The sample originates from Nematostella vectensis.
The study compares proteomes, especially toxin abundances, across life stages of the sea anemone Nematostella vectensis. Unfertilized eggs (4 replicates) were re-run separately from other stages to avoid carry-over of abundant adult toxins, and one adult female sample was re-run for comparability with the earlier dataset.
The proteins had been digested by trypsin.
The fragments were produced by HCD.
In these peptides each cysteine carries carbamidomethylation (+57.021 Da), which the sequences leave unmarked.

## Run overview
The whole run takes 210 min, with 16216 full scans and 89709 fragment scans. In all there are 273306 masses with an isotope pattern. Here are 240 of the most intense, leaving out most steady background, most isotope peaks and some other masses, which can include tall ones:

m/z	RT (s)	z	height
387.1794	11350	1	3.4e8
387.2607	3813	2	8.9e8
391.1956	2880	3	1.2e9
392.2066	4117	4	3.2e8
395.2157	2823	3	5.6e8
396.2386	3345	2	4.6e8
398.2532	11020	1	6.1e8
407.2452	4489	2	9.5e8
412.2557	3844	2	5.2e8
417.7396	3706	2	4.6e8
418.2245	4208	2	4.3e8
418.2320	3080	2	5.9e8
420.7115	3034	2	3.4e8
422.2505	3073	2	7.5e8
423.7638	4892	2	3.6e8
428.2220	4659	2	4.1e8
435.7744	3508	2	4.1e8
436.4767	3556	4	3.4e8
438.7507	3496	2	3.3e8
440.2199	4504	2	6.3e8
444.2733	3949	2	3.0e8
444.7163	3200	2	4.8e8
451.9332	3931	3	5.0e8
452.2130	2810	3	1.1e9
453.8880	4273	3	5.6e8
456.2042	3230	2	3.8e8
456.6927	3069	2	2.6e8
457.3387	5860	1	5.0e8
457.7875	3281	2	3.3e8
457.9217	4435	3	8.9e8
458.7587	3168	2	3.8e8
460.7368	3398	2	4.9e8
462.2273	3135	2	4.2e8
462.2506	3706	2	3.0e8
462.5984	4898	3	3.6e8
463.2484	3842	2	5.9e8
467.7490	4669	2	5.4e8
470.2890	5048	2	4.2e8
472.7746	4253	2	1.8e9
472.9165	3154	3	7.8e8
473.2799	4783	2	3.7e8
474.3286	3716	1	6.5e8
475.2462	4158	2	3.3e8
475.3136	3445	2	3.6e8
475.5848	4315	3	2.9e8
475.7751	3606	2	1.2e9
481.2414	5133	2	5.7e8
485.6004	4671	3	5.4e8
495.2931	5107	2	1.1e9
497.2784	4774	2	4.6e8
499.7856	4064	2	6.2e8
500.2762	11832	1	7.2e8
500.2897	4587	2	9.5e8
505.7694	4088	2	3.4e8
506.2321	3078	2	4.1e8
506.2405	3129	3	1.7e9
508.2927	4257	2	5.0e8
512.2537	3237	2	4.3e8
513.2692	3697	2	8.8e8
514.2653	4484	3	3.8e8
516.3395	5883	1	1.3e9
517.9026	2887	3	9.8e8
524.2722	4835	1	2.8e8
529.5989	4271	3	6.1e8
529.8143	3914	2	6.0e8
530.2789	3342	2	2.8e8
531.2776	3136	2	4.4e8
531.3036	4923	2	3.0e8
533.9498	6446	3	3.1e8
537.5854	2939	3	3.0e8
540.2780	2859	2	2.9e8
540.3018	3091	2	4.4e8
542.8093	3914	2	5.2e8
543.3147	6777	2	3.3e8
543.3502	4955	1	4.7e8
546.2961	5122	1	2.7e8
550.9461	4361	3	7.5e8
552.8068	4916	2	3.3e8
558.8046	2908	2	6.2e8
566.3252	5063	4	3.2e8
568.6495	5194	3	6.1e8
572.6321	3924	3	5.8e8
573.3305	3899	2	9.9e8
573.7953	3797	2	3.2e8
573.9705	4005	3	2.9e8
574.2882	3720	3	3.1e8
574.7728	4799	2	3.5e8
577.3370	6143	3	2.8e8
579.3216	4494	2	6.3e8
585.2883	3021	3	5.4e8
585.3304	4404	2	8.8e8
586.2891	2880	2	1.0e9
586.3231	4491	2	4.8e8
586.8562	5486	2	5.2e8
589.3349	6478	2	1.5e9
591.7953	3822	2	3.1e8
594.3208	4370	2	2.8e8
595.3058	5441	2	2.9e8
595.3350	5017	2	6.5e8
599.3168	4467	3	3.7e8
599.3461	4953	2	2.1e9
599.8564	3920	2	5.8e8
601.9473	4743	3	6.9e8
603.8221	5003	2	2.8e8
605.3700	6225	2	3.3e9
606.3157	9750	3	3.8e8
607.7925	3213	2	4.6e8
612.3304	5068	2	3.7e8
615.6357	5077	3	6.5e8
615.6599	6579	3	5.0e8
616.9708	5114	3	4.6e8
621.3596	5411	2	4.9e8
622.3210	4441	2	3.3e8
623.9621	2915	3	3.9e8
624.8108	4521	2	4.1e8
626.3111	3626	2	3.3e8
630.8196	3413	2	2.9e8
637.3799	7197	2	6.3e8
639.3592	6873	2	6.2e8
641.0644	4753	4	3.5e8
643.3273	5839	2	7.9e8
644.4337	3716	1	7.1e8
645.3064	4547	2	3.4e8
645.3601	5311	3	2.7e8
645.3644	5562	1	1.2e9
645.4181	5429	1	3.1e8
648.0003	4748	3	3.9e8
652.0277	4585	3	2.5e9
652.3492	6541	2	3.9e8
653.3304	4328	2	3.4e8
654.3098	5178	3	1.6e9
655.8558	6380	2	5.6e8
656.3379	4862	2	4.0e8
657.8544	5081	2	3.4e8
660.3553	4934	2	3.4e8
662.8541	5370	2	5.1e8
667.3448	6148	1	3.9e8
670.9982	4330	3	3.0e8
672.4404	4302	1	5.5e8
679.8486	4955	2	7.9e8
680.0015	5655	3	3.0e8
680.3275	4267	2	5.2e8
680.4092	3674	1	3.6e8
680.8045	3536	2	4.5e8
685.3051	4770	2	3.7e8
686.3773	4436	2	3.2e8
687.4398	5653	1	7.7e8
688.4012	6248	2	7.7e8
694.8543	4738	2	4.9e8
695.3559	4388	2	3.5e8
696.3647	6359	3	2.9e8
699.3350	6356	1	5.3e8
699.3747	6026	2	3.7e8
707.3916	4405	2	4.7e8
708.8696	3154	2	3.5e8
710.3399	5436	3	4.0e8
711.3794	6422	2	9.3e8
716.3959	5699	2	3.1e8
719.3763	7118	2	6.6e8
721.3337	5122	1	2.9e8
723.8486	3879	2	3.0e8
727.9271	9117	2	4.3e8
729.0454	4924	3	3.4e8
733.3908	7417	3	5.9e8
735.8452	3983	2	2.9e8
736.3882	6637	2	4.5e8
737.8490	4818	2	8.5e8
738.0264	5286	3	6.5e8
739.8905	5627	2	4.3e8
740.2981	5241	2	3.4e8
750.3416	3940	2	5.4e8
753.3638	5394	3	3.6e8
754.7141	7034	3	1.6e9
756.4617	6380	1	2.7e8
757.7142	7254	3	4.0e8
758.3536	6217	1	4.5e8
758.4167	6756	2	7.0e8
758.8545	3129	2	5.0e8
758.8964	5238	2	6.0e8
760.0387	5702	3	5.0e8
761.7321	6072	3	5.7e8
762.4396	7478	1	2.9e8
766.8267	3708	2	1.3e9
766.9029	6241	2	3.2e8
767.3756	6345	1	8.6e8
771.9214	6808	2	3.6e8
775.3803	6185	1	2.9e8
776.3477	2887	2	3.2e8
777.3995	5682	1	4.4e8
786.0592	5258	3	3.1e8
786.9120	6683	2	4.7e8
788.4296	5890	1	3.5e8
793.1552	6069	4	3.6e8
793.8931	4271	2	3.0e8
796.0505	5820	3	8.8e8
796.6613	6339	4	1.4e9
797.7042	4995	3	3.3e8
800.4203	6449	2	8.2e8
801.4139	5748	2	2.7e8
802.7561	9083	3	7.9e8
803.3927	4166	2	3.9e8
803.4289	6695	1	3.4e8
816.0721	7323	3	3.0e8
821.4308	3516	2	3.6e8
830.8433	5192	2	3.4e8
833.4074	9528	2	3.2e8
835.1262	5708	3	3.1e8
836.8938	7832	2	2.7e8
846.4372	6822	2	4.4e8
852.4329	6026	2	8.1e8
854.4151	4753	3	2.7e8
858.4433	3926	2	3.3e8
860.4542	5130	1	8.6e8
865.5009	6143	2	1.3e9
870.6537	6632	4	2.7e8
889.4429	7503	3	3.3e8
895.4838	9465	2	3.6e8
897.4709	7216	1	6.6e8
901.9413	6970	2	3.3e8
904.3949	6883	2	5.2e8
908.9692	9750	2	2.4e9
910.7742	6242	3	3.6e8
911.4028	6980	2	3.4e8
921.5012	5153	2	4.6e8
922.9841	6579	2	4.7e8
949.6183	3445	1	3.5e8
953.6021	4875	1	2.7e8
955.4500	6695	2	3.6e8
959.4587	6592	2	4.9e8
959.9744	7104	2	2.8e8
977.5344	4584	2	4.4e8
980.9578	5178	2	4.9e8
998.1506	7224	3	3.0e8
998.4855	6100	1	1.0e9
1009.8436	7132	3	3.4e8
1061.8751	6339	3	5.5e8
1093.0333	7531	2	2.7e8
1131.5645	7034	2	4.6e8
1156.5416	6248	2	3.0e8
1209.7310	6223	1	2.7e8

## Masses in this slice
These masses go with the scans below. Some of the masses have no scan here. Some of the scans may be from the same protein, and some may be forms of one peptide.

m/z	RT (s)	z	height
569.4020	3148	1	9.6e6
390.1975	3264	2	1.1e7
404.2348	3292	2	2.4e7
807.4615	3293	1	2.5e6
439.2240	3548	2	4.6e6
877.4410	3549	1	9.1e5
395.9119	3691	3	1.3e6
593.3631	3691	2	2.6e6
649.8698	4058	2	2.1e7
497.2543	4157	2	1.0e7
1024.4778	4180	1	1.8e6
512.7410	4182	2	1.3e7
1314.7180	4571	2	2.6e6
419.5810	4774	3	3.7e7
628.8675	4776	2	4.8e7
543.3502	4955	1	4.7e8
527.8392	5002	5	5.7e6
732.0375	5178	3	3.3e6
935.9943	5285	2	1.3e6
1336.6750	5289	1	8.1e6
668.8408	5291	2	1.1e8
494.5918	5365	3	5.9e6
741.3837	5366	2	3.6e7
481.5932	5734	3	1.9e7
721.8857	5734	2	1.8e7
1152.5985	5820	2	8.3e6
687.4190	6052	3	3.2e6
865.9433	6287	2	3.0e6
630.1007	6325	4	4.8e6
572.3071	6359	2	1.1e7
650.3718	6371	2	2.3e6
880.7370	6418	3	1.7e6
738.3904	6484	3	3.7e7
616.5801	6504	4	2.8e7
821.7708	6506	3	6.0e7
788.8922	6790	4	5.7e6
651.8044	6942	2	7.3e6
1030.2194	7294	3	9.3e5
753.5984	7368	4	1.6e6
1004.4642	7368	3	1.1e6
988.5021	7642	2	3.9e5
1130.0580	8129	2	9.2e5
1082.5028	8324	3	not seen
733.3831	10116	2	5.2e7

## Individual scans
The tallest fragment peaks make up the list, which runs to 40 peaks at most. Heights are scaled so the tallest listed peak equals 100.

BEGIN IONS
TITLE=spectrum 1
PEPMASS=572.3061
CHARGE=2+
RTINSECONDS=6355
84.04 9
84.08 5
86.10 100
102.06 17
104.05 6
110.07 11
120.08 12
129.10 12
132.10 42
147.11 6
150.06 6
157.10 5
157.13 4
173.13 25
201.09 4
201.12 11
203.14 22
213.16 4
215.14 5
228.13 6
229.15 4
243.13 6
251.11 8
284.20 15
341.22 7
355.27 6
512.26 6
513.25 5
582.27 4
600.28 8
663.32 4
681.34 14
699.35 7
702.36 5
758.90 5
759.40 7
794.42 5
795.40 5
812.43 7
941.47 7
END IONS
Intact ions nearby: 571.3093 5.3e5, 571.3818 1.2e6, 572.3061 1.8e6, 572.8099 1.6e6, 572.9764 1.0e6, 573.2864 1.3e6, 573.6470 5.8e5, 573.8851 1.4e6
Likeliest peptide: EFVHSVIEAL
Match confidence: 99%
Source protein: Malate dehydrogenase (NEMVEDRAFT_v1g248519, A7T1J0)
Interpreted peaks: 84.04 (E-H2O immonium), 86.10 (L/I immonium), 102.06 (a1), 110.07 (H immonium), 120.08 (F immonium), 132.10 (y1), 201.09 (int EA), 203.14 (y2), 213.16 (int VI), 215.14 (int IE-CO), 243.13 (int IE), 513.25 (b4), 582.27 (b5-H2O), 600.28 (b5), 681.34 (b6-H2O), 699.35 (b6), 794.42 (b7-H2O), 812.43 (b7), 941.47 (b8)

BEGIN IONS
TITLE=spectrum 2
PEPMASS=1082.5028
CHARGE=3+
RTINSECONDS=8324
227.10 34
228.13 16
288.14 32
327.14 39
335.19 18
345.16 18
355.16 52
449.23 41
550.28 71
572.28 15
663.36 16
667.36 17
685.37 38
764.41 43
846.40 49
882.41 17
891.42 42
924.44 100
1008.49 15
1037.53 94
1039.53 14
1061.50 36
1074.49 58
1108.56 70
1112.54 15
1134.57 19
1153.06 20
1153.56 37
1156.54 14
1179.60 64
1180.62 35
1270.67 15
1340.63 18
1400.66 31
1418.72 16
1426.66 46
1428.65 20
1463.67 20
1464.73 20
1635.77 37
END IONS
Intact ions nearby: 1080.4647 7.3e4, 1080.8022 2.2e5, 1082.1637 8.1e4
Likeliest peptide: ASWLGGIWNFSEDPEQSCAALCTITNTSK as its M+2 isotope
Match confidence: 90%
Close rivals: ASWLGGIWNFSEDPEQ[Deamidated]SCAALCTITNTSK as its M+1 isotope, probability 5%
The 1 Da shift has two readings: isotope or deamidation.
Source protein: Flavin-containing monooxygenase (NEMVEDRAFT_v1g185021, A7S2Z9)
Interpreted peaks for the first candidate: 227.10 (int PE), 228.13 (int LGG), 327.14 (b3-H2O), 335.19 (y3), 345.16 (b3), 355.16 (int PEQ), 449.23 (y4), 550.28 (y5), 572.28 (b6), 663.36 (y6), 667.36 (b7-H2O), 685.37 (b7), 764.41 (y7), 882.41 (y16-NH3^2), 924.44 (y8), 1037.53 (y9), 1108.56 (y10), 1179.60 (y11), 1426.66 (y13), 1463.67 (b13)

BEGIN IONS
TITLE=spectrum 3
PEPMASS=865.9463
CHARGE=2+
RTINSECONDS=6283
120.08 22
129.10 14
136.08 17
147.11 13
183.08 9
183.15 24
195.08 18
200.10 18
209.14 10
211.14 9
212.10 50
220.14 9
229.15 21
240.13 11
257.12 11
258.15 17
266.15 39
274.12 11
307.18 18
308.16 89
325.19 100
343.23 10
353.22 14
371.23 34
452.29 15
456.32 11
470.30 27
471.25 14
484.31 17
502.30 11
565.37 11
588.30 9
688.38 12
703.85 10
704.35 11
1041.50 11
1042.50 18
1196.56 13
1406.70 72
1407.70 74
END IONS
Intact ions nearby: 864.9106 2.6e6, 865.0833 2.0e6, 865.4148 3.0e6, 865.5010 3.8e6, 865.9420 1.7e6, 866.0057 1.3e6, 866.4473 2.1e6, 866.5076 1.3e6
Likeliest peptide: NPIPIDETYWNQLK
Match confidence: 90%
Source protein: Endothelin-converting enzyme 1 (NEMVEDRAFT_v1g105766, A7S632)
Interpreted peaks: 129.10 (y1-H2O), 136.08 (Y immonium), 147.11 (y1), 183.15 (int PI-CO), 195.08 (b2-NH3), 211.14 (int PI), 212.10 (b2), 307.18 (b3-H2O), 308.16 (b3-NH3), 325.19 (b3), 371.23 (y3-NH3), 502.30 (y4), 688.38 (y5), 703.85 (y11^2), 704.35 (y11^2 M+1), 1196.56 (y9), 1406.70 (y11), 1407.70 (y11 M+1)

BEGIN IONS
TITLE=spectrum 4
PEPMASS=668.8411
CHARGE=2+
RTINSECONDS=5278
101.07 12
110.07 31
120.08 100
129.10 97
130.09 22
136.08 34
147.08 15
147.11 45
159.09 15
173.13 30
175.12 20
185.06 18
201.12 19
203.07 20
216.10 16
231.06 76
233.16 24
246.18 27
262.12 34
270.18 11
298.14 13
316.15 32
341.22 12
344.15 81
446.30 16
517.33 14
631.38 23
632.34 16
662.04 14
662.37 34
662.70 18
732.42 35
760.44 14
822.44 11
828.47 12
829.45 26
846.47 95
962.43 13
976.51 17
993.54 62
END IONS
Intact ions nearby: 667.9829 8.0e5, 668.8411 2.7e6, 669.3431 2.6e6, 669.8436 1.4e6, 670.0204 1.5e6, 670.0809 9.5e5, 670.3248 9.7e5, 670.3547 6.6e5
Likeliest peptide: DDLFNTNASIVK
Match confidence: 99%
Source protein: Malate dehydrogenase (NEMVEDRAFT_v1g248519, A7T1J0)
Interpreted peaks: 120.08 (F immonium), 129.10 (y1-H2O), 130.09 (y1-NH3), 147.11 (y1), 173.13 (int SI-CO), 201.12 (int SI), 203.07 (a2), 216.10 (int NT), 231.06 (b2), 246.18 (y2), 262.12 (int FN), 316.15 (a3), 344.15 (b3), 446.30 (y4), 517.33 (y5), 631.38 (y6), 732.42 (y7), 829.45 (y8-NH3), 846.47 (y8), 976.51 (y9-NH3), 993.54 (y9)

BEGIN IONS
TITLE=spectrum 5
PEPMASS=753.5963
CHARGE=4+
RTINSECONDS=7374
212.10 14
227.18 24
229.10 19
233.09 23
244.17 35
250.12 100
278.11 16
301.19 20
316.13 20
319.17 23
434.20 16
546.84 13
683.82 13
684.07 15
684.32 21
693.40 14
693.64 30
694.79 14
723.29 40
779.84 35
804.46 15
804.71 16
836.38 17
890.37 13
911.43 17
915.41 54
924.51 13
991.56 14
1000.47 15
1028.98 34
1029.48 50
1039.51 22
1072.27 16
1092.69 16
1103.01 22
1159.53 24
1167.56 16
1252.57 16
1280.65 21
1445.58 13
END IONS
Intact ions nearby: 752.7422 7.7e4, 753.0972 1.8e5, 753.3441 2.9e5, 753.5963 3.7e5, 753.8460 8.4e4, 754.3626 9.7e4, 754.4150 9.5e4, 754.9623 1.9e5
Likeliest peptide: NYPMSVNFGGIGTIIGHEMTHGFDDSGR as its M+2 isotope
Match confidence: 90%
Source protein: Endothelin-converting enzyme 1 (NEMVEDRAFT_v1g105766, A7S632)
Interpreted peaks: 227.18 (int II), 229.10 (int PM), 250.12 (a2), 278.11 (b2), 316.13 (int PMS), 319.17 (y3), 434.20 (y4), 683.82 (y26^4), 684.07 (y26^4 M+1), 684.32 (y26^4 M+2), 694.79 (y12^2), 723.29 (y13^2), 779.84 (y14^2), 836.38 (y15^2), 890.37 (y8), 911.43 (y26^3), 915.41 (y17^2), 1000.47 (y19^2), 1028.98 (y20^2), 1029.48 (y20^2 M+1), 1159.53 (y22^2), 1445.58 (y13)

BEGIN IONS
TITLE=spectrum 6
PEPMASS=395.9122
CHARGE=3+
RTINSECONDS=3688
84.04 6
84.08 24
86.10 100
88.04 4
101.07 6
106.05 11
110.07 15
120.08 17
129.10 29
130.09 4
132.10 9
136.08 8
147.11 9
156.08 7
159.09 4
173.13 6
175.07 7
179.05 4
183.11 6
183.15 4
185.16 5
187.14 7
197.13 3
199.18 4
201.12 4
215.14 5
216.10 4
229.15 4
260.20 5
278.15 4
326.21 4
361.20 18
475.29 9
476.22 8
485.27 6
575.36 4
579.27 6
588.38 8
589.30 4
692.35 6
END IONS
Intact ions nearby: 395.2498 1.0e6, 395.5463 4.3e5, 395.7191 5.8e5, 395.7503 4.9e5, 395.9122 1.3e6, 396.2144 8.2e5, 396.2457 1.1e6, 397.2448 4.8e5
Likeliest peptide: KNEILLSQLK
Match confidence: 99%
Source protein: Coiled-coil domain-containing protein 93 (NEMVEDRAFT_v1g90329, A7RQW5)
Interpreted peaks: 84.04 (E-H2O immonium), 84.08 (K-NH3 immonium), 86.10 (L/I immonium), 101.07 (Q immonium), 129.10 (y1-H2O), 130.09 (y1-NH3), 147.11 (y1), 260.20 (y2), 475.29 (y4), 485.27 (b4), 588.38 (y5)

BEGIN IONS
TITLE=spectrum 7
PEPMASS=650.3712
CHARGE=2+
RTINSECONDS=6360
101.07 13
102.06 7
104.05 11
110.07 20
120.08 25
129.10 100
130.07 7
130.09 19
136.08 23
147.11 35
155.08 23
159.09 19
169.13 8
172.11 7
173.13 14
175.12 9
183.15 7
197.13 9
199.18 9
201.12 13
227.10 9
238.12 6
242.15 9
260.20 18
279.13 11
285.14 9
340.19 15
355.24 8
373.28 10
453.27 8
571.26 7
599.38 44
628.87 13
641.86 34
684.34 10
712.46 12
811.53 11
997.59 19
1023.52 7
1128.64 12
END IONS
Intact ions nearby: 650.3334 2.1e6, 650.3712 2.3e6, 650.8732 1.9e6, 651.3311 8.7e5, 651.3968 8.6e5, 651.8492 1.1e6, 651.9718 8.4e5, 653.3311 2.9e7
Likeliest peptide: [Carbamyl]-KMGEVIPELLK
Match confidence: 90%
Source protein: Malate dehydrogenase (NEMVEDRAFT_v1g248519, A7T1J0)
Interpreted peaks: 102.06 (E immonium), 104.05 (M immonium), 129.10 (y1-H2O), 130.09 (y1-NH3), 147.11 (y1), 172.11 (b1), 227.10 (int PE), 260.20 (y2), 285.14 (b2-H2O), 340.19 (int IPE), 373.28 (y3), 453.27 (int IPEL), 571.26 (b5-NH3), 599.38 (y5), 641.86 (parent-NH3^2), 684.34 (b6-NH3), 712.46 (y6), 811.53 (y7), 997.59 (y9), 1023.52 (b9-NH3), 1128.64 (y10)

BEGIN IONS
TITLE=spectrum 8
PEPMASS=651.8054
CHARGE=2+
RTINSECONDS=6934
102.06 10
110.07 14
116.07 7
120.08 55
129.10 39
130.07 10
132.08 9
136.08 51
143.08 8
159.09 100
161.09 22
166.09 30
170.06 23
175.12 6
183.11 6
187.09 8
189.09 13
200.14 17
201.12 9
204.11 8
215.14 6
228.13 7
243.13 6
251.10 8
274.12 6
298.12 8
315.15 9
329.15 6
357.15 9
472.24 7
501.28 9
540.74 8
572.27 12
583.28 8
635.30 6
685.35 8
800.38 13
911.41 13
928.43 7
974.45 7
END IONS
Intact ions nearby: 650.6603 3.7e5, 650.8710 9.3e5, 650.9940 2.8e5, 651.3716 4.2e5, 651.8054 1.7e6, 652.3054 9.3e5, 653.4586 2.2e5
Likeliest peptide: TSWQDLKDYF
Match confidence: 99%
Source protein: RRM domain-containing protein (NEMVEDRAFT_v1g26678, A7SAJ5)
Interpreted peaks: 120.08 (F immonium), 136.08 (Y immonium), 159.09 (W immonium), 161.09 (a2), 166.09 (y1), 189.09 (b2), 274.12 (int SW), 315.15 (int WQ), 329.15 (y2), 357.15 (b3-H2O), 472.24 (int DLKD), 572.27 (y4), 685.35 (y5), 800.38 (y6), 911.41 (y7-NH3), 928.43 (y7), 974.45 (b8)

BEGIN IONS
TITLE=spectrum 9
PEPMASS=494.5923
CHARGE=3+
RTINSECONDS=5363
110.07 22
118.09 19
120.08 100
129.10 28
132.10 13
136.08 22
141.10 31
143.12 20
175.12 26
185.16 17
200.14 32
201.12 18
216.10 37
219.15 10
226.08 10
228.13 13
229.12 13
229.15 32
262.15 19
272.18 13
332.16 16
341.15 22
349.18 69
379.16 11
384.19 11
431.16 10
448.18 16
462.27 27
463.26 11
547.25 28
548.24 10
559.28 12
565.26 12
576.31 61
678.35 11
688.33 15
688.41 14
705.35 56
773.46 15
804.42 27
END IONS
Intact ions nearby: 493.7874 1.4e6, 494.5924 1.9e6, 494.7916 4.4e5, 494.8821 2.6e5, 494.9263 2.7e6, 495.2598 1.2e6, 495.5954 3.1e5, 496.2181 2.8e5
Likeliest peptide: TNYSVIVENLSSR
Match confidence: 99%
Source protein: RRM domain-containing protein (NEMVEDRAFT_v1g26678, A7SAJ5)
Interpreted peaks: 136.08 (Y immonium), 175.12 (y1), 200.14 (int NL-CO), 201.12 (int LS), 216.10 (b2), 228.13 (int NL), 229.12 (int VE), 262.15 (y2), 332.16 (y3-NH3), 349.18 (y3), 379.16 (b3), 448.18 (b4-H2O), 462.27 (y4), 547.25 (b5-H2O), 548.24 (b5-NH3), 559.28 (y5-NH3), 565.26 (b5), 576.31 (y5), 678.35 (b6), 688.33 (y6-NH3), 705.35 (y6), 804.42 (y7)

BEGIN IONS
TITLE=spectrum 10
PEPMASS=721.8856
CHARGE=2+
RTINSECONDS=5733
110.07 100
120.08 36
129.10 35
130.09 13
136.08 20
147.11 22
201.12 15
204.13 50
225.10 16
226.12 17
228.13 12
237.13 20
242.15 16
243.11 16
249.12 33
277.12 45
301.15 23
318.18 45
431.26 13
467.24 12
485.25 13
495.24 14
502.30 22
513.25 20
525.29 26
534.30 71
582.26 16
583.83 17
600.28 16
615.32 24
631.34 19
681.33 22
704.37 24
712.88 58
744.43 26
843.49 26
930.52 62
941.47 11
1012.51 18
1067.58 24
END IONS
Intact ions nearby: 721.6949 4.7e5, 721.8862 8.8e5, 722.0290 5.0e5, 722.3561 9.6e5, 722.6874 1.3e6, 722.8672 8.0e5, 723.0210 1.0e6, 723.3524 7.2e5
Against scan 1, this peptide measures about 299.16 Da heavier. Recurring here: that scan's b4, b5 and b8. Shifted by that mass: scan 1's y1 to 431.26 (y4 here), y2 to 502.30 (y5 here).
Likeliest peptide: EFVHSVIEALNGK
Match confidence: 99%
Source protein: Malate dehydrogenase (NEMVEDRAFT_v1g248519, A7T1J0)
Interpreted peaks: 110.07 (H immonium), 120.08 (F immonium), 129.10 (y1-H2O), 130.09 (y1-NH3), 147.11 (y1), 204.13 (y2), 225.10 (int HS), 228.13 (int LN), 237.13 (int VH), 249.12 (a2), 277.12 (b2), 301.15 (y3-NH3), 318.18 (y3), 431.26 (y4), 485.25 (a4), 495.24 (b4-H2O), 502.30 (y5), 513.25 (b4), 525.29 (y10-H2O^2), 534.30 (y10^2), 582.26 (b5-H2O), 583.83 (y11^2), 600.28 (b5), 631.34 (y6), 681.33 (b6-H2O), 712.88 (parent-H2O^2), 744.43 (y7), 843.49 (y8), 930.52 (y9), 941.47 (b8), 1012.51 (b9), 1067.58 (y10)

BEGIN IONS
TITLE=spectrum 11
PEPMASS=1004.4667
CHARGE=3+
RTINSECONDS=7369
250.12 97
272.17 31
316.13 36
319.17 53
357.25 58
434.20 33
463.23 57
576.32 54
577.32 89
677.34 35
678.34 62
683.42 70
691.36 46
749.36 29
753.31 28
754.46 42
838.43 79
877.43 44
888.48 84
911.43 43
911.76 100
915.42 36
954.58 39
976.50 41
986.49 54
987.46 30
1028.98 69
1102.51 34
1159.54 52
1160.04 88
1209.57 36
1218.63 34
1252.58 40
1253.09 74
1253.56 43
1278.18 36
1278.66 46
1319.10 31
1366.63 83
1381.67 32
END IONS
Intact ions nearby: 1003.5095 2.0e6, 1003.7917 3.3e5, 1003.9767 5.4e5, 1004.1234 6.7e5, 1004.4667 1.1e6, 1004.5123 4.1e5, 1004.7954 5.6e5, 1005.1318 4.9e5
Likeliest peptide: NYPMSVNFGGIGTIIGHEMTHGFDDSGR as its M+2 isotope
Match confidence: 85%
Source protein: Endothelin-converting enzyme 1 (NEMVEDRAFT_v1g105766, A7S632)
Interpreted peaks: 250.12 (a2), 316.13 (int PMS), 319.17 (y3), 434.20 (y4), 753.31 (y7), 911.43 (y26^3), 911.76 (y26^3 M+1), 915.42 (y17^2), 1028.98 (y20^2), 1102.51 (y21^2), 1159.54 (y22^2), 1160.04 (y22^2 M+1), 1252.58 (y24^2), 1253.09 (y24^2 M+1), 1366.63 (y26^2)

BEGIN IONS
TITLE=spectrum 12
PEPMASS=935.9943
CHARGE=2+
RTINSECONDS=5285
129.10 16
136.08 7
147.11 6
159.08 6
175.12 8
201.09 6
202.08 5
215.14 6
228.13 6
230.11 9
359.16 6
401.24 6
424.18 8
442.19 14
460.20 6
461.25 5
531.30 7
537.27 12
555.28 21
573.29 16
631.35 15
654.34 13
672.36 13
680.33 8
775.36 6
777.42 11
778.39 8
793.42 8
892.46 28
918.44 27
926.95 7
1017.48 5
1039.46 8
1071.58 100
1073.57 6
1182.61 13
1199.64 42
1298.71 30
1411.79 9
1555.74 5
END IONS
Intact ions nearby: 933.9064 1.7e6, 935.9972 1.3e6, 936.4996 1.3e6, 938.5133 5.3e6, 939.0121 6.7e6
Likeliest peptide: SAAETLVQPETIGLTQGR
Match confidence: 99%
Source protein: Uncharacterized protein (NEMVEDRAFT_v1g162410, A7RT80)
Interpreted peaks: 159.08 (b2), 175.12 (y1), 201.09 (int AE), 215.14 (int TL), 228.13 (int VQ), 230.11 (b3), 359.16 (b4), 442.19 (b5-H2O), 460.20 (b5), 461.25 (y4), 555.28 (b6-H2O), 573.29 (b6), 631.35 (y6), 654.34 (b7-H2O), 672.36 (b7), 1071.58 (y10), 1182.61 (y11-NH3), 1199.64 (y11), 1298.71 (y12), 1411.79 (y13)

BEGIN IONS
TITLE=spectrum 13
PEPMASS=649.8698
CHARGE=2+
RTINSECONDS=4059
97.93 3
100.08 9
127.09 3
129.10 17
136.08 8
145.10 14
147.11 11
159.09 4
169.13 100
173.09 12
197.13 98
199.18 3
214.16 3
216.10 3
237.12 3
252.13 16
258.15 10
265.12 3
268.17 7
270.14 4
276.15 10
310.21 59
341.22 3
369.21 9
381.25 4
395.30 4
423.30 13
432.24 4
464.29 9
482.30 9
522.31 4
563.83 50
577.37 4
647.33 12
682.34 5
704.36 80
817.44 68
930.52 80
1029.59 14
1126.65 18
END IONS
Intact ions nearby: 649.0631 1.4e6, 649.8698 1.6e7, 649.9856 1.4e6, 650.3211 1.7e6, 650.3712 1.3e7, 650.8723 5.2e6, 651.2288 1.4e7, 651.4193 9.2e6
Likeliest peptide: ATPVLLGTNGVEK
Match confidence: 99%
Source protein: a variant or close relative of Malate dehydrogenase (NEMVEDRAFT_v1g248519, A7T1J0)
Interpreted peaks: 129.10 (y1-H2O), 145.10 (a2), 147.11 (y1), 169.13 (int PV-CO), 173.09 (b2), 197.13 (int PV), 252.13 (b3-H2O), 258.15 (y2-H2O), 270.14 (b3), 276.15 (y2), 310.21 (int PVL), 341.22 (a4), 369.21 (b4), 423.30 (int PVLL), 432.24 (y4), 464.29 (b5-H2O), 482.30 (b5), 563.83 (y11^2), 577.37 (b6-H2O), 647.33 (y6), 704.36 (y7), 817.44 (y8), 930.52 (y9), 1029.59 (y10), 1126.65 (y11)

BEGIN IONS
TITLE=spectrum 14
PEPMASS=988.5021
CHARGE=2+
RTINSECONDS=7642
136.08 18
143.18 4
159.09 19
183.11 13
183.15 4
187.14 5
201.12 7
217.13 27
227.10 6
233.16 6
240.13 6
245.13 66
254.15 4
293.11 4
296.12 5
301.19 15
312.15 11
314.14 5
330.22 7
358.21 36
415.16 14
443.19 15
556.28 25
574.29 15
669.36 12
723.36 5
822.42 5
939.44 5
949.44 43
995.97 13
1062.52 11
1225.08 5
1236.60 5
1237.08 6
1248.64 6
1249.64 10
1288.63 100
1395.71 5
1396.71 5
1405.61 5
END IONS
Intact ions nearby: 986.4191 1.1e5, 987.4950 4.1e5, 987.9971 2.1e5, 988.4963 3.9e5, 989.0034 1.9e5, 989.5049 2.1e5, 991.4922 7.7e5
Likeliest peptide: LSEPFIPEIPGMESFPGK as its M+1 isotope
Match confidence: 90%
Source protein: Flavin-containing monooxygenase (NEMVEDRAFT_v1g185021, A7S2Z9)
Interpreted peaks: 183.11 (b2-H2O), 201.12 (b2), 217.13 (int PF-CO), 227.10 (int EP), 245.13 (int PF), 296.12 (int SEP-H2O), 301.19 (y3), 312.15 (b3-H2O), 314.14 (int SEP), 358.21 (int PFI), 415.16 (int PGME), 556.28 (b5-H2O), 574.29 (b5), 669.36 (b6-H2O), 949.44 (y9), 1062.52 (y10), 1288.63 (y12)

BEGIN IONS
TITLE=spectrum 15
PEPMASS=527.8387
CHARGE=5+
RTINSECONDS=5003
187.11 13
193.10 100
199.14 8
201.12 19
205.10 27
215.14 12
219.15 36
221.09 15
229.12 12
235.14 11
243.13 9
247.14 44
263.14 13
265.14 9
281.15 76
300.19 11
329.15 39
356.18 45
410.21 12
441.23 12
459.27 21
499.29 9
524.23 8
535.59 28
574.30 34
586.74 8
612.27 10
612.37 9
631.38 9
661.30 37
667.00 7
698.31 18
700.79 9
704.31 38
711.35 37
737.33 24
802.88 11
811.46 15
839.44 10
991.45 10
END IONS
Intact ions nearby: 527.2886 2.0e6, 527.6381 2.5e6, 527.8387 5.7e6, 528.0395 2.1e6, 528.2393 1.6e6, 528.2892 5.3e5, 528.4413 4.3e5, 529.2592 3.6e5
Likeliest peptide: GYGFVEFDDHRDAEDAVHDLNGR as its M+1 isotope
Match confidence: 90%
Source protein: RRM domain-containing protein (NEMVEDRAFT_v1g26678, A7SAJ5)
Interpreted peaks: 193.10 (a2), 201.12 (int VE-CO), 205.10 (int GF), 219.15 (int FV-CO), 221.09 (b2), 229.12 (int VE), 247.14 (int FV), 356.18 (y6^2), 441.23 (y8^2), 459.27 (y4), 524.23 (parent-NH3^5), 535.59 (y14^3), 574.30 (y5), 612.27 (y16^3), 661.30 (y17^3), 704.31 (y18^3), 711.35 (y6), 737.33 (y19^3), 802.88 (y14^2)

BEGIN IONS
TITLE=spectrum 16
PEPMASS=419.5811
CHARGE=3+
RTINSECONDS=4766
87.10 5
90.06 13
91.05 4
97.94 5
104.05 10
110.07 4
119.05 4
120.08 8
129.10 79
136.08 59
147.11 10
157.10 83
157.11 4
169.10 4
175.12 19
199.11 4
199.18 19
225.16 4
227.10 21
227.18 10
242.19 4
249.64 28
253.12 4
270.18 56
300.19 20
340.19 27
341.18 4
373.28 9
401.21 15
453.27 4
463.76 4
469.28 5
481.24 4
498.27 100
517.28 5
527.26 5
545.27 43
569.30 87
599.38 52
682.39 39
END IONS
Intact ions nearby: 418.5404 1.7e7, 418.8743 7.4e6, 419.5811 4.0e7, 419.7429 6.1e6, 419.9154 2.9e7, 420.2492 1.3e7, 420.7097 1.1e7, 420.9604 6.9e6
Compared with scan 7, the neutral mass is about 43.01 Da lighter. Shared peaks include that scan's y1, y3 and y5.
Likeliest peptide: KMGEVIPELLK
Match confidence: 90%
Source protein: Malate dehydrogenase (NEMVEDRAFT_v1g248519, A7T1J0)
Interpreted peaks: 104.05 (M immonium), 129.10 (y1-H2O), 147.11 (y1), 242.19 (y2-H2O), 300.19 (y5^2), 373.28 (y3), 517.28 (a5), 527.26 (b5-H2O), 545.27 (b5), 599.38 (y5)

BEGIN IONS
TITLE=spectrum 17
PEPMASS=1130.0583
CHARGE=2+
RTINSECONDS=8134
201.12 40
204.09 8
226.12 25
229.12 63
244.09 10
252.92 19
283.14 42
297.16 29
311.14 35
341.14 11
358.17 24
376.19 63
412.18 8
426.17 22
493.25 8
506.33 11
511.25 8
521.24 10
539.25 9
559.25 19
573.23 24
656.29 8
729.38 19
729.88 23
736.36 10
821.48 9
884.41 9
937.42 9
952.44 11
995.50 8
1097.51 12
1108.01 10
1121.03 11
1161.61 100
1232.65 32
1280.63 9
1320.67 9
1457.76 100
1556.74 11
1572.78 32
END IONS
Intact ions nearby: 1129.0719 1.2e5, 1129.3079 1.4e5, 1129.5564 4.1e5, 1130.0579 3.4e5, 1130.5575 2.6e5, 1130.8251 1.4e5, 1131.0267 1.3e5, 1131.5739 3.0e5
Likeliest peptide: EVFYFDPQAPQDSLDFVIK as its M+1 isotope
Match confidence: 99%
Source protein: Uncharacterized protein (NEMVEDRAFT_v1g162410, A7RT80)
Interpreted peaks: 201.12 (a2), 226.12 (int PQ), 229.12 (b2), 244.09 (int QD), 283.14 (int FY-CO), 297.16 (int PQA), 311.14 (int FY), 341.14 (int DPQ), 358.17 (b3-H2O), 376.19 (b3), 412.18 (int DPQA), 426.17 (int YFD), 506.33 (y4), 511.25 (a4), 521.24 (b4-H2O), 539.25 (b4), 573.23 (int FYFD), 656.29 (int PQDSLD), 729.38 (y13^2), 729.88 (y13^2 M+1), 821.48 (y7), 1121.03 (parent-NH3^2), 1161.61 (y10), 1232.65 (y11), 1457.76 (y13), 1572.78 (y14)

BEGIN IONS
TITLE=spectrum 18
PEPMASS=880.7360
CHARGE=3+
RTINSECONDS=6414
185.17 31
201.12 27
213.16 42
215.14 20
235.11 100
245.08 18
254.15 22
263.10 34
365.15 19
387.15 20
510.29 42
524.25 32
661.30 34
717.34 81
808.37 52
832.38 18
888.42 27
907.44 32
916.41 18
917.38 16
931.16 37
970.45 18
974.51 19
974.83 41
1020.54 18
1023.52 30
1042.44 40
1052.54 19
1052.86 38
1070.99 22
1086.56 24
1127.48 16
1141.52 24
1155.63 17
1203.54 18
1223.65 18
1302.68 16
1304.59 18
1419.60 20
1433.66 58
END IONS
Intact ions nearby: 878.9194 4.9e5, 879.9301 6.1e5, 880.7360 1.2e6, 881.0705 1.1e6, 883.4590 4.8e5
Likeliest peptide: AAEDLSNYLN[Deamidated]DPSNDIVFHGYER
Match confidence: 65%
Close rivals: AAEDLSN[Deamidated]YLNDPSNDIVFHGYER, probability 25%
The site of the modification is ambiguous.
Source protein: Uncharacterized protein (NEMVEDRAFT_v1g232297, A7RUW6)
Interpreted peaks for the first candidate: 365.15 (int SNY), 387.15 (b4), 524.25 (y4), 661.30 (y5), 717.34 (y12^2), 808.37 (y6), 832.38 (y14^2), 907.44 (y7), 970.45 (y16^2), 1020.54 (y8), 1070.99 (y18^2), 1304.59 (b12), 1433.66 (y12)

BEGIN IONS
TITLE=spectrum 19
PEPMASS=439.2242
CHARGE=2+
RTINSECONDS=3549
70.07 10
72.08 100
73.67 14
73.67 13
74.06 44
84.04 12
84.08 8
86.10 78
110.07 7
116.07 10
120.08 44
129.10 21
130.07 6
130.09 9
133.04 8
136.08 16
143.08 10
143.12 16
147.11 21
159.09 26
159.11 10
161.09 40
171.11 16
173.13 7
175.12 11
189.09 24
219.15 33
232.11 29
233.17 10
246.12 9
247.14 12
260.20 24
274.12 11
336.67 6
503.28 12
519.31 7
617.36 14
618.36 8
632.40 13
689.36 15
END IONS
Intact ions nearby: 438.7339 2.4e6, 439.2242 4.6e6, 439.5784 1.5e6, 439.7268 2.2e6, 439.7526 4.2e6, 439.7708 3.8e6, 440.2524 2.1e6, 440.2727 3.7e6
Compared with scan 8, the neutral mass is about 425.16 Da lighter. Shared peaks include scan 8's b2. Moved by the same mass: scan 8's y4 to 147.11 (y1 here), y5 to 260.20 (y2 here), y7 to 503.28 (y4 here).
Likeliest peptide: TSWQDLK
Match confidence: 98%
Source protein: RRM domain-containing protein (NEMVEDRAFT_v1g26678, A7SAJ5)
Interpreted peaks: 74.06 (a1), 84.04 (Q-NH3 immonium), 84.08 (K-NH3 immonium), 86.10 (L/I immonium), 129.10 (y1-H2O), 130.09 (y1-NH3), 147.11 (y1), 159.09 (W immonium), 161.09 (a2), 189.09 (b2), 260.20 (y2), 336.67 (y5-NH3^2), 503.28 (y4), 689.36 (y5)

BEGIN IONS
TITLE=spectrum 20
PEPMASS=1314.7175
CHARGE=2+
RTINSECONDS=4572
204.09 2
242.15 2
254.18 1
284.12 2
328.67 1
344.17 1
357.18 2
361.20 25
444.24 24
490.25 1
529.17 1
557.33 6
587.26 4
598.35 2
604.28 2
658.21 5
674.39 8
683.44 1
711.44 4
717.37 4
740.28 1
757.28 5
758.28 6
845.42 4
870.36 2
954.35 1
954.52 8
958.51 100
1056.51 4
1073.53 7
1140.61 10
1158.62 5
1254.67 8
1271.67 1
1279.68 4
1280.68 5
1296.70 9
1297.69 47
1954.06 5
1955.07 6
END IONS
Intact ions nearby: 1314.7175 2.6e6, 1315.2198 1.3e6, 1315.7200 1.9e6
Likeliest peptide: no confident match

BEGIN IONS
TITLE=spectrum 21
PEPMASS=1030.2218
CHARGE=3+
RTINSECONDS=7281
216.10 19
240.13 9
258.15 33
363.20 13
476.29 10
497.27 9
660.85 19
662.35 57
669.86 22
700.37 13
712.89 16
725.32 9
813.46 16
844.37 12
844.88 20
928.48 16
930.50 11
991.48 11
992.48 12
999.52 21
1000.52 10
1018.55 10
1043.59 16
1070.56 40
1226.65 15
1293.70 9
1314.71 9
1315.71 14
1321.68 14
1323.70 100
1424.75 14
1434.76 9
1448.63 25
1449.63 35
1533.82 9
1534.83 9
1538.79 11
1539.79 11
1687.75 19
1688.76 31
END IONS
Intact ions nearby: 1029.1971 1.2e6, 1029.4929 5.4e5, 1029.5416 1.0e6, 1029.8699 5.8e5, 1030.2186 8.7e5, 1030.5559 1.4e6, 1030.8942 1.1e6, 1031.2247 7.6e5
Likeliest peptide: QSPLISHLALYDIVNTPGVAADLSHISTR
Match confidence: 90%
Source protein: Malate dehydrogenase (NEMVEDRAFT_v1g248519, A7T1J0)
Interpreted peaks: 216.10 (b2), 363.20 (y3), 476.29 (y4), 660.85 (b12-H2O^2), 662.35 (y13^2), 669.86 (b12^2), 700.37 (y6), 712.89 (y14^2), 813.46 (y7), 928.48 (y8), 930.50 (b9-NH3), 999.52 (y9), 1043.59 (b10-NH3), 1070.56 (y10), 1226.65 (y12), 1321.68 (b12-NH3), 1323.70 (y13), 1424.75 (y14), 1434.76 (b13-NH3), 1533.82 (b14-NH3), 1534.83 (b14-NH3 M+1), 1538.79 (y15), 1539.79 (y15 M+1)

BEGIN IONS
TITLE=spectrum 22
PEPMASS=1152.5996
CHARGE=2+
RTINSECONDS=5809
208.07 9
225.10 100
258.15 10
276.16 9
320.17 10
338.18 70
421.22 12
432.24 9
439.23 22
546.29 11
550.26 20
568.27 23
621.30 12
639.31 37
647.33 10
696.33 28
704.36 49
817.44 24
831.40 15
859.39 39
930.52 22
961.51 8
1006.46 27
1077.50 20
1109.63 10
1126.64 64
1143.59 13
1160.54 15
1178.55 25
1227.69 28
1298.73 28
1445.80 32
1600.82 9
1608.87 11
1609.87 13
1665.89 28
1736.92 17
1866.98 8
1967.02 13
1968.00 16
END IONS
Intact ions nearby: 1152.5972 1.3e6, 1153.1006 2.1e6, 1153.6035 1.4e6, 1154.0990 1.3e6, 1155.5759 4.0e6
Against scan 13, the neutral mass is about 1005.46 Da heavier. Shared peaks include that scan's y2, y4, y6, y7, y8, y9 and y11. Moved by the same mass: scan 13's b2 to 1178.55 (b11 here).
Likeliest peptide: SHLTEAGYFATPVLLGTNGVEK
Match confidence: 99%
Source protein: a variant or close relative of Malate dehydrogenase (NEMVEDRAFT_v1g248519, A7T1J0)
Interpreted peaks: 225.10 (b2), 258.15 (y2-H2O), 276.16 (y2), 320.17 (b3-H2O), 338.18 (b3), 421.22 (b4-H2O), 432.24 (y4), 439.23 (b4), 546.29 (y5), 550.26 (b5-H2O), 568.27 (b5), 621.30 (b6-H2O), 639.31 (b6), 647.33 (y6), 696.33 (b7), 704.36 (y7), 817.44 (y8), 831.40 (a8), 859.39 (b8), 930.52 (y9), 1006.46 (b9), 1077.50 (b10), 1109.63 (y11-NH3), 1126.64 (y11), 1143.59 (parent-H2O^2), 1160.54 (b11-H2O), 1178.55 (b11), 1227.69 (y12), 1298.73 (y13), 1445.80 (y14), 1600.82 (b15), 1608.87 (y15), 1609.87 (y15 M+1), 1665.89 (y16), 1736.92 (y17), 1967.02 (y19)

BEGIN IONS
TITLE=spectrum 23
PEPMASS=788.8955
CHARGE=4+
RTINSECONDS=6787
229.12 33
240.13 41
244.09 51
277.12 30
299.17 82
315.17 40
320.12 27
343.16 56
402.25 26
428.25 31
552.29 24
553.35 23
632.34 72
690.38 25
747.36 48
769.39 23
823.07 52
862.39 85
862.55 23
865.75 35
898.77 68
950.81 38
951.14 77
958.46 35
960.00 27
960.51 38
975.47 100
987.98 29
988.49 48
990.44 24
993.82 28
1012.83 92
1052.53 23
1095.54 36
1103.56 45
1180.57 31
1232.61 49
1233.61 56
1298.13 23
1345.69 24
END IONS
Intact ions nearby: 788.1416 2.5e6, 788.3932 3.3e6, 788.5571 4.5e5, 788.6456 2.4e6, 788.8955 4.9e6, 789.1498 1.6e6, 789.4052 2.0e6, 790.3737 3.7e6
Likeliest peptide: IGEGVVEFESKDDLNTAIEKLDDTELGGR as its M+3 isotope
Match confidence: 99%
Source protein: RRM domain-containing protein (NEMVEDRAFT_v1g26678, A7SAJ5)
Interpreted peaks: 229.12 (int VE), 244.09 (int GEG), 277.12 (int EF), 343.16 (int DLN), 402.25 (y4), 552.29 (y10^2), 632.34 (y6), 747.36 (y7), 862.39 (y8), 865.75 (y23^3), 898.77 (y24^3), 950.81 (y26^3), 951.14 (y26^3 M+1), 958.46 (y9-NH3), 975.47 (y9), 987.98 (y18^2), 988.49 (y18^2 M+1), 993.82 (y27^3), 1012.83 (y28^3), 1095.54 (y20^2), 1103.56 (y10), 1232.61 (y11), 1233.61 (y22^2), 1298.13 (y23^2), 1345.69 (y12)

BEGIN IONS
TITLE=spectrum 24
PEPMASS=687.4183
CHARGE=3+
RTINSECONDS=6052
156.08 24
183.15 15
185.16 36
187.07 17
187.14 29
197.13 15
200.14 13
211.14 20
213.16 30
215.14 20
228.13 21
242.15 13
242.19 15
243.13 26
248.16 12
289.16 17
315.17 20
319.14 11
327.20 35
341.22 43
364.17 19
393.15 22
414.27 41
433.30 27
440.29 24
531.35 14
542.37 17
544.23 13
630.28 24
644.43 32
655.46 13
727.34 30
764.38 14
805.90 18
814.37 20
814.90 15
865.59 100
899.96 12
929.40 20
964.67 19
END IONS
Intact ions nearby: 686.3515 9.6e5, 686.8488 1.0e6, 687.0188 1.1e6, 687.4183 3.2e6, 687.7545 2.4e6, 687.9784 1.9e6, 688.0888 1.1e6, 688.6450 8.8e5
Likeliest peptide: VLQVISQDNVVPIIKPLGK
Match confidence: 90%
Source protein: Solute carrier family 12 member 8 (NEMVEDRAFT_v1g89298, A7RQ45)
Interpreted peaks: 185.16 (a2), 213.16 (b2), 341.22 (b3), 414.27 (y4), 433.30 (y8^2), 440.29 (b4), 542.37 (y5), 655.46 (y6), 865.59 (y8)

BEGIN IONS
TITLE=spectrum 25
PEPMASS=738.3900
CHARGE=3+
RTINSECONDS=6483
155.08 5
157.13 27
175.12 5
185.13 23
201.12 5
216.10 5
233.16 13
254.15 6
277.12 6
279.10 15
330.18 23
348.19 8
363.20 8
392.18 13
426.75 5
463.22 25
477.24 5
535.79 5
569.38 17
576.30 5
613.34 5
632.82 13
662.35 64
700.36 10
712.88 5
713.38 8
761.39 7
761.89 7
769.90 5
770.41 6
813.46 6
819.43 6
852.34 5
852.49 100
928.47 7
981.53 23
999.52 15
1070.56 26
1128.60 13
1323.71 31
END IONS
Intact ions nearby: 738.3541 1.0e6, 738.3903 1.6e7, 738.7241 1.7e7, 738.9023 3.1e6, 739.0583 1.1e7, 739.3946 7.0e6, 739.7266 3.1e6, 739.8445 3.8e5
Relative to scan 21, the neutral mass is about 875.50 Da lighter. The peaks in common include that scan's y6, y7, y8, y9, y10, y13, y13^2 and y14^2.
Likeliest peptide: ALYDIVNTPGVAADLSHISTR
Match confidence: 99%
Source protein: Malate dehydrogenase (NEMVEDRAFT_v1g248519, A7T1J0)
Interpreted peaks: 155.08 (int PG), 157.13 (a2), 175.12 (y1), 185.13 (b2), 201.12 (int LS), 216.10 (int NT), 254.15 (int PGV), 279.10 (int YD), 330.18 (b3-H2O), 348.19 (b3), 363.20 (y3), 392.18 (int LYD), 463.22 (b4), 535.79 (y10^2), 576.30 (b5), 613.34 (y5), 662.35 (y13^2), 700.36 (y6), 712.88 (y14^2), 713.38 (y14^2 M+1), 761.39 (y15-NH3^2), 761.89 (y15-NH3^2 M+1), 769.90 (y15^2), 770.41 (y15^2 M+1), 813.46 (y7), 819.43 (y16^2), 928.47 (y8), 999.52 (y9), 1070.56 (y10), 1323.71 (y13)

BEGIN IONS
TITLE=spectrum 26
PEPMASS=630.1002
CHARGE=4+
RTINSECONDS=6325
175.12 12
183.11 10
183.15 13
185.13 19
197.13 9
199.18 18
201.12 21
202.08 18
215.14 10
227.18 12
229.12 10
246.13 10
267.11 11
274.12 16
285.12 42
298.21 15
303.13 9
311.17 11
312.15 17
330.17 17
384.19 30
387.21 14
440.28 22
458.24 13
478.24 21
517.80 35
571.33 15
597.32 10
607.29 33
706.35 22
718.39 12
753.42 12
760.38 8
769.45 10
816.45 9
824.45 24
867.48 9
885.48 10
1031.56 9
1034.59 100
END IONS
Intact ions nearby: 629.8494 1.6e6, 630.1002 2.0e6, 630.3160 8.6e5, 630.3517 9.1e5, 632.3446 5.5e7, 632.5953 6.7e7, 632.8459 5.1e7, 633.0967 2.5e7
Likeliest peptide: AIICIISNPVNSTVPIASEVYKK as its M+1 isotope
Match confidence: 90%
Source protein: Malate dehydrogenase (NEMVEDRAFT_v1g248519, A7T1J0)
Interpreted peaks: 185.13 (b2), 285.12 (int NST-H2O), 298.21 (b3), 303.13 (int NST), 311.17 (int NPV), 387.21 (int IIC), 458.24 (b4), 517.80 (y9^2), 571.33 (b5), 597.32 (int PIASEV), 718.39 (y13^2), 753.42 (y6), 816.45 (y15^2), 824.45 (y7), 867.48 (b8-H2O), 885.48 (b8), 1034.59 (y9)

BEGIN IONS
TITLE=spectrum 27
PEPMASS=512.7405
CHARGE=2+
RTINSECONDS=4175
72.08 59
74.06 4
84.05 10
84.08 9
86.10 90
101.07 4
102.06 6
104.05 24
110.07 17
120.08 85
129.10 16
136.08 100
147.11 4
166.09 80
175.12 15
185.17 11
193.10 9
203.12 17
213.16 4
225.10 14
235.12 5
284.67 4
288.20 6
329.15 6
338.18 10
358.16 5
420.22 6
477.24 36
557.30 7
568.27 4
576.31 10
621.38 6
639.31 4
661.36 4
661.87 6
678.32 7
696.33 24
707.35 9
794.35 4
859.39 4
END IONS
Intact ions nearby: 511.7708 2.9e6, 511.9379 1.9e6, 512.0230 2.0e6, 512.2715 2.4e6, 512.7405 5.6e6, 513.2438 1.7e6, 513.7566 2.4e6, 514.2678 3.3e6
Relative to scan 22, the neutral mass is about 1279.72 Da lighter. Shared peaks include scan 22's b2, b3, b5, b6, b7 and b8. Moved by the same mass: that scan's y14 to 166.09 (y1 here), y15 to 329.15 (y2 here).
Likeliest peptide: SHLTEAGYF
Match confidence: 99%
Source protein: a variant or close relative of Malate dehydrogenase (NEMVEDRAFT_v1g248519, A7T1J0)
Interpreted peaks: 74.06 (T immonium), 84.05 (E-H2O immonium), 86.10 (L/I immonium), 102.06 (E immonium), 110.07 (H immonium), 120.08 (F immonium), 136.08 (Y immonium), 166.09 (y1), 225.10 (b2), 329.15 (y2), 338.18 (b3), 568.27 (b5), 639.31 (b6), 678.32 (b7-H2O), 696.33 (b7), 859.39 (b8)

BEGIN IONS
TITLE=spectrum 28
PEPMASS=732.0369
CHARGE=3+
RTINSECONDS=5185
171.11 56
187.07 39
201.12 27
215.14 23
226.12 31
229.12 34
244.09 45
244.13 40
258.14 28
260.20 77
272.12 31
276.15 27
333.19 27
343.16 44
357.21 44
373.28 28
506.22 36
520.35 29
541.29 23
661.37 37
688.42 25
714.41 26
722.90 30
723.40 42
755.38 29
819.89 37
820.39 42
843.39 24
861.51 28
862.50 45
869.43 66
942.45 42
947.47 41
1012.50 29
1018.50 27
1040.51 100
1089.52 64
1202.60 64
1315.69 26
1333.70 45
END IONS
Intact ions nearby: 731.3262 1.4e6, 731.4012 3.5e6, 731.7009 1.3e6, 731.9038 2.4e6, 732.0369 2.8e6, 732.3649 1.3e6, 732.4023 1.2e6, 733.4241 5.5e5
Likeliest peptide: IGEGVVEFESKDDLNTAIEK as its M+1 isotope
Match confidence: 90%
Source protein: RRM domain-containing protein (NEMVEDRAFT_v1g26678, A7SAJ5)
Interpreted peaks: 171.11 (b2), 244.09 (int GEG), 258.14 (y2-H2O), 276.15 (y2), 343.16 (int DLN), 755.38 (y13^2), 819.89 (y14^2), 820.39 (y14^2 M+1), 869.43 (y15^2), 942.45 (b9-H2O), 947.47 (y17^2), 1018.50 (y9), 1040.51 (y19^2)

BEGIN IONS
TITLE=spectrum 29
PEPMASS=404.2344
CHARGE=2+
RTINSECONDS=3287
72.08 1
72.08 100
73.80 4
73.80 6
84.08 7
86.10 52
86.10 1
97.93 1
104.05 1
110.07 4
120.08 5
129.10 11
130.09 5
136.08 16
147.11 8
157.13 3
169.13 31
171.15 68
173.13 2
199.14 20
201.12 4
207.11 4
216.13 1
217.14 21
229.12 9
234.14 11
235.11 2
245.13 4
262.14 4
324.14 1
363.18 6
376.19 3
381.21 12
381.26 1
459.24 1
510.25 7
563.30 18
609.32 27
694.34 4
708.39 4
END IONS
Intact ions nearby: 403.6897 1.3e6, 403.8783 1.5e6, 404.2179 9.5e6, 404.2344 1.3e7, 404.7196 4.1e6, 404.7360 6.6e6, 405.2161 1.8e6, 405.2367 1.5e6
Likeliest peptide: VVVEFSK
Match confidence: 99%
Source protein: RRM domain-containing protein (NEMVEDRAFT_v1g26678, A7SAJ5)
Interpreted peaks: 72.08 (V immonium), 84.08 (K-NH3 immonium), 120.08 (F immonium), 129.10 (y1-H2O), 130.09 (y1-NH3), 147.11 (y1), 171.15 (a2), 199.14 (b2), 201.12 (int VE-CO), 207.11 (int FS-CO), 216.13 (y2-H2O), 229.12 (int VE), 234.14 (y2), 235.11 (int FS), 376.19 (int VEF), 381.21 (y3), 510.25 (y4), 609.32 (y5), 708.39 (y6)

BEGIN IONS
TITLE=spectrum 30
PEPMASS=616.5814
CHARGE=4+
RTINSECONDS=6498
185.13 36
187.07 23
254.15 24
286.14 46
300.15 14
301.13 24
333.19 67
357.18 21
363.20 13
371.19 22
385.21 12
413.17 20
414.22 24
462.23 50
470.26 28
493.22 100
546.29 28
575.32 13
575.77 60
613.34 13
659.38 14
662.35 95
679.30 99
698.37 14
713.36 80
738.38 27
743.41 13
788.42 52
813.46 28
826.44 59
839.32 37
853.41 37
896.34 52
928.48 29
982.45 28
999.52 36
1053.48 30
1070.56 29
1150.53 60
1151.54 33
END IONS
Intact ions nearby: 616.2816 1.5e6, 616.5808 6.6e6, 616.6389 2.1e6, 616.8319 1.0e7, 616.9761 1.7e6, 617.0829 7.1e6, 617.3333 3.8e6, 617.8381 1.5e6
Relative to scan 25, this peptide measures about 250.15 Da heavier. Shared peaks include that scan's y3, y5, y7, y8, y9, y10 and y13^2. Shifted by that mass: scan 25's b4 to 713.36 (b6 here), b5 to 826.44 (b7 here).
Likeliest peptide: HLALYDIVNTPGVAADLSHISTR
Match confidence: 90%
Source protein: Malate dehydrogenase (NEMVEDRAFT_v1g248519, A7T1J0)
Interpreted peaks: 254.15 (int PGV), 300.15 (int ADL), 357.18 (int VAAD), 363.20 (y3), 371.19 (int AADL), 613.34 (y5), 662.35 (y13^2), 713.36 (b6), 738.38 (y21^3), 813.46 (y7), 826.44 (b7), 928.48 (y8), 999.52 (y9), 1070.56 (y10)

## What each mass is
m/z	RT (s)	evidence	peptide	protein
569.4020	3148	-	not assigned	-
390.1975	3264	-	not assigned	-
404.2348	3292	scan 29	VVVEFSK	RRM domain-containing protein (A7SAJ5)
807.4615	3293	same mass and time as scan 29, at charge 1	VVVEFSK	RRM domain-containing protein (A7SAJ5)
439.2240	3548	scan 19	TSWQDLK	RRM domain-containing protein (A7SAJ5)
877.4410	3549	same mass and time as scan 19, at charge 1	TSWQDLK	RRM domain-containing protein (A7SAJ5)
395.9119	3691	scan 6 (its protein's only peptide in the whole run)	KNEILLSQLK	Coiled-coil domain-containing protein 93 (A7RQW5) (rests on one peptide)
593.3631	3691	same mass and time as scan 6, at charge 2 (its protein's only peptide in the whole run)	KNEILLSQLK	Coiled-coil domain-containing protein 93 (A7RQW5) (rests on one peptide)
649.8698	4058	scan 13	ATPVLLGTNGVEK	a variant or close relative of Malate dehydrogenase (A7T1J0)
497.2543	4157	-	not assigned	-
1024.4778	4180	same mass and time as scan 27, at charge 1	SHLTEAGYF	a variant or close relative of Malate dehydrogenase (A7T1J0)
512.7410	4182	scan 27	SHLTEAGYF	a variant or close relative of Malate dehydrogenase (A7T1J0)
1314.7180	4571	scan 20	not assigned	-
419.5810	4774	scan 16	KMGEVIPELLK	Malate dehydrogenase (A7T1J0)
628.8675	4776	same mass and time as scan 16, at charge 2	KMGEVIPELLK	Malate dehydrogenase (A7T1J0)
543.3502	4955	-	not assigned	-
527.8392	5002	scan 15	GYGFVEFDDHRDAEDAVHDLNGR as its M+1 isotope	RRM domain-containing protein (A7SAJ5)
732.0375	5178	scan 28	IGEGVVEFESKDDLNTAIEK as its M+1 isotope	RRM domain-containing protein (A7SAJ5)
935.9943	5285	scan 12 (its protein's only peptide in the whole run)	SAAETLVQPETIGLTQGR	Uncharacterized protein (A7RT80) (rests on one peptide)
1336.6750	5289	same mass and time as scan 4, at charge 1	DDLFNTNASIVK	Malate dehydrogenase (A7T1J0)
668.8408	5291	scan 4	DDLFNTNASIVK	Malate dehydrogenase (A7T1J0)
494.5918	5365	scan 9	TNYSVIVENLSSR	RRM domain-containing protein (A7SAJ5)
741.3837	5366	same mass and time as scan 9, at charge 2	TNYSVIVENLSSR	RRM domain-containing protein (A7SAJ5)
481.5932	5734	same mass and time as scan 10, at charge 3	EFVHSVIEALNGK	Malate dehydrogenase (A7T1J0)
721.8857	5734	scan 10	EFVHSVIEALNGK	Malate dehydrogenase (A7T1J0)
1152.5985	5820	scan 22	SHLTEAGYFATPVLLGTNGVEK	a variant or close relative of Malate dehydrogenase (A7T1J0)
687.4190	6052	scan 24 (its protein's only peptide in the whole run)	VLQVISQDNVVPIIKPLGK	Solute carrier family 12 member 8 (A7RQ45) (rests on one peptide)
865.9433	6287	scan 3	NPIPIDETYWNQLK	Endothelin-converting enzyme 1 (A7S632)
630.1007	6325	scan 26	AIICIISNPVNSTVPIASEVYKK as its M+1 isotope	Malate dehydrogenase (A7T1J0)
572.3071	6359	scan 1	EFVHSVIEAL	Malate dehydrogenase (A7T1J0)
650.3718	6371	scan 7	[Carbamyl]-KMGEVIPELLK	Malate dehydrogenase (A7T1J0)
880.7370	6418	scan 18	AAEDLSNYLN[Deamidated]DPSNDIVFHGYER (site uncertain)	Uncharacterized protein (A7RUW6)
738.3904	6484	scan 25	ALYDIVNTPGVAADLSHISTR	Malate dehydrogenase (A7T1J0)
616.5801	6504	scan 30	HLALYDIVNTPGVAADLSHISTR	Malate dehydrogenase (A7T1J0)
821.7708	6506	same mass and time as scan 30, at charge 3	HLALYDIVNTPGVAADLSHISTR	Malate dehydrogenase (A7T1J0)
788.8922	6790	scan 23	IGEGVVEFESKDDLNTAIEKLDDTELGGR as its M+3 isotope	RRM domain-containing protein (A7SAJ5)
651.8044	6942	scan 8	TSWQDLKDYF	RRM domain-containing protein (A7SAJ5)
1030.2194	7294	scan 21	QSPLISHLALYDIVNTPGVAADLSHISTR	Malate dehydrogenase (A7T1J0)
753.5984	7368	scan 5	NYPMSVNFGGIGTIIGHEMTHGFDDSGR as its M+2 isotope	Endothelin-converting enzyme 1 (A7S632)
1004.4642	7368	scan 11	NYPMSVNFGGIGTIIGHEMTHGFDDSGR as its M+2 isotope	Endothelin-converting enzyme 1 (A7S632)
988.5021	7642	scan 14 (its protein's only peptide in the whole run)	LSEPFIPEIPGMESFPGK as its M+1 isotope	Flavin-containing monooxygenase (A7S2Z9) (rests on one peptide)
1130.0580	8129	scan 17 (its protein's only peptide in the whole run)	EVFYFDPQAPQDSLDFVIK as its M+1 isotope	Uncharacterized protein (A7RT80) (rests on one peptide)
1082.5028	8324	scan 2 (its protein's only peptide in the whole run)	ASWLGGIWNFSEDPEQSCAALCTITNTSK as its M+2 isotope	Flavin-containing monooxygenase (A7S2Z9) (rests on one peptide)
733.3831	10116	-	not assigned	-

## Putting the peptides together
- Scans 1, 4, 7, 10, 13, 16, 21, 22, 25, 26, 27 and 30: 11 peptides of Malate dehydrogenase (NEMVEDRAFT_v1g248519, A7T1J0) or of its close relatives.
- Scans 2 and 14: 2 peptides of Flavin-containing monooxygenase (NEMVEDRAFT_v1g185021, A7S2Z9). These scans cover residues 34-62 and 150-167 of its 530 residues.
- Scans 3, 5 and 11: 2 peptides of Endothelin-converting enzyme 1 (NEMVEDRAFT_v1g105766, A7S632). These scans cover residues 43-56 and 508-535 of its 691 residues.
- Scans 8, 9, 15, 19, 23, 28 and 29: 7 peptides of RRM domain-containing protein (NEMVEDRAFT_v1g26678, A7SAJ5). These scans cover residues 36-58, 65-71, 105-127 and 143-171 of its 200 residues.
- Scans 12 and 17: 2 peptides of Uncharacterized protein (NEMVEDRAFT_v1g162410, A7RT80). These scans cover residues 58-76 and 88-105 of its 166 residues.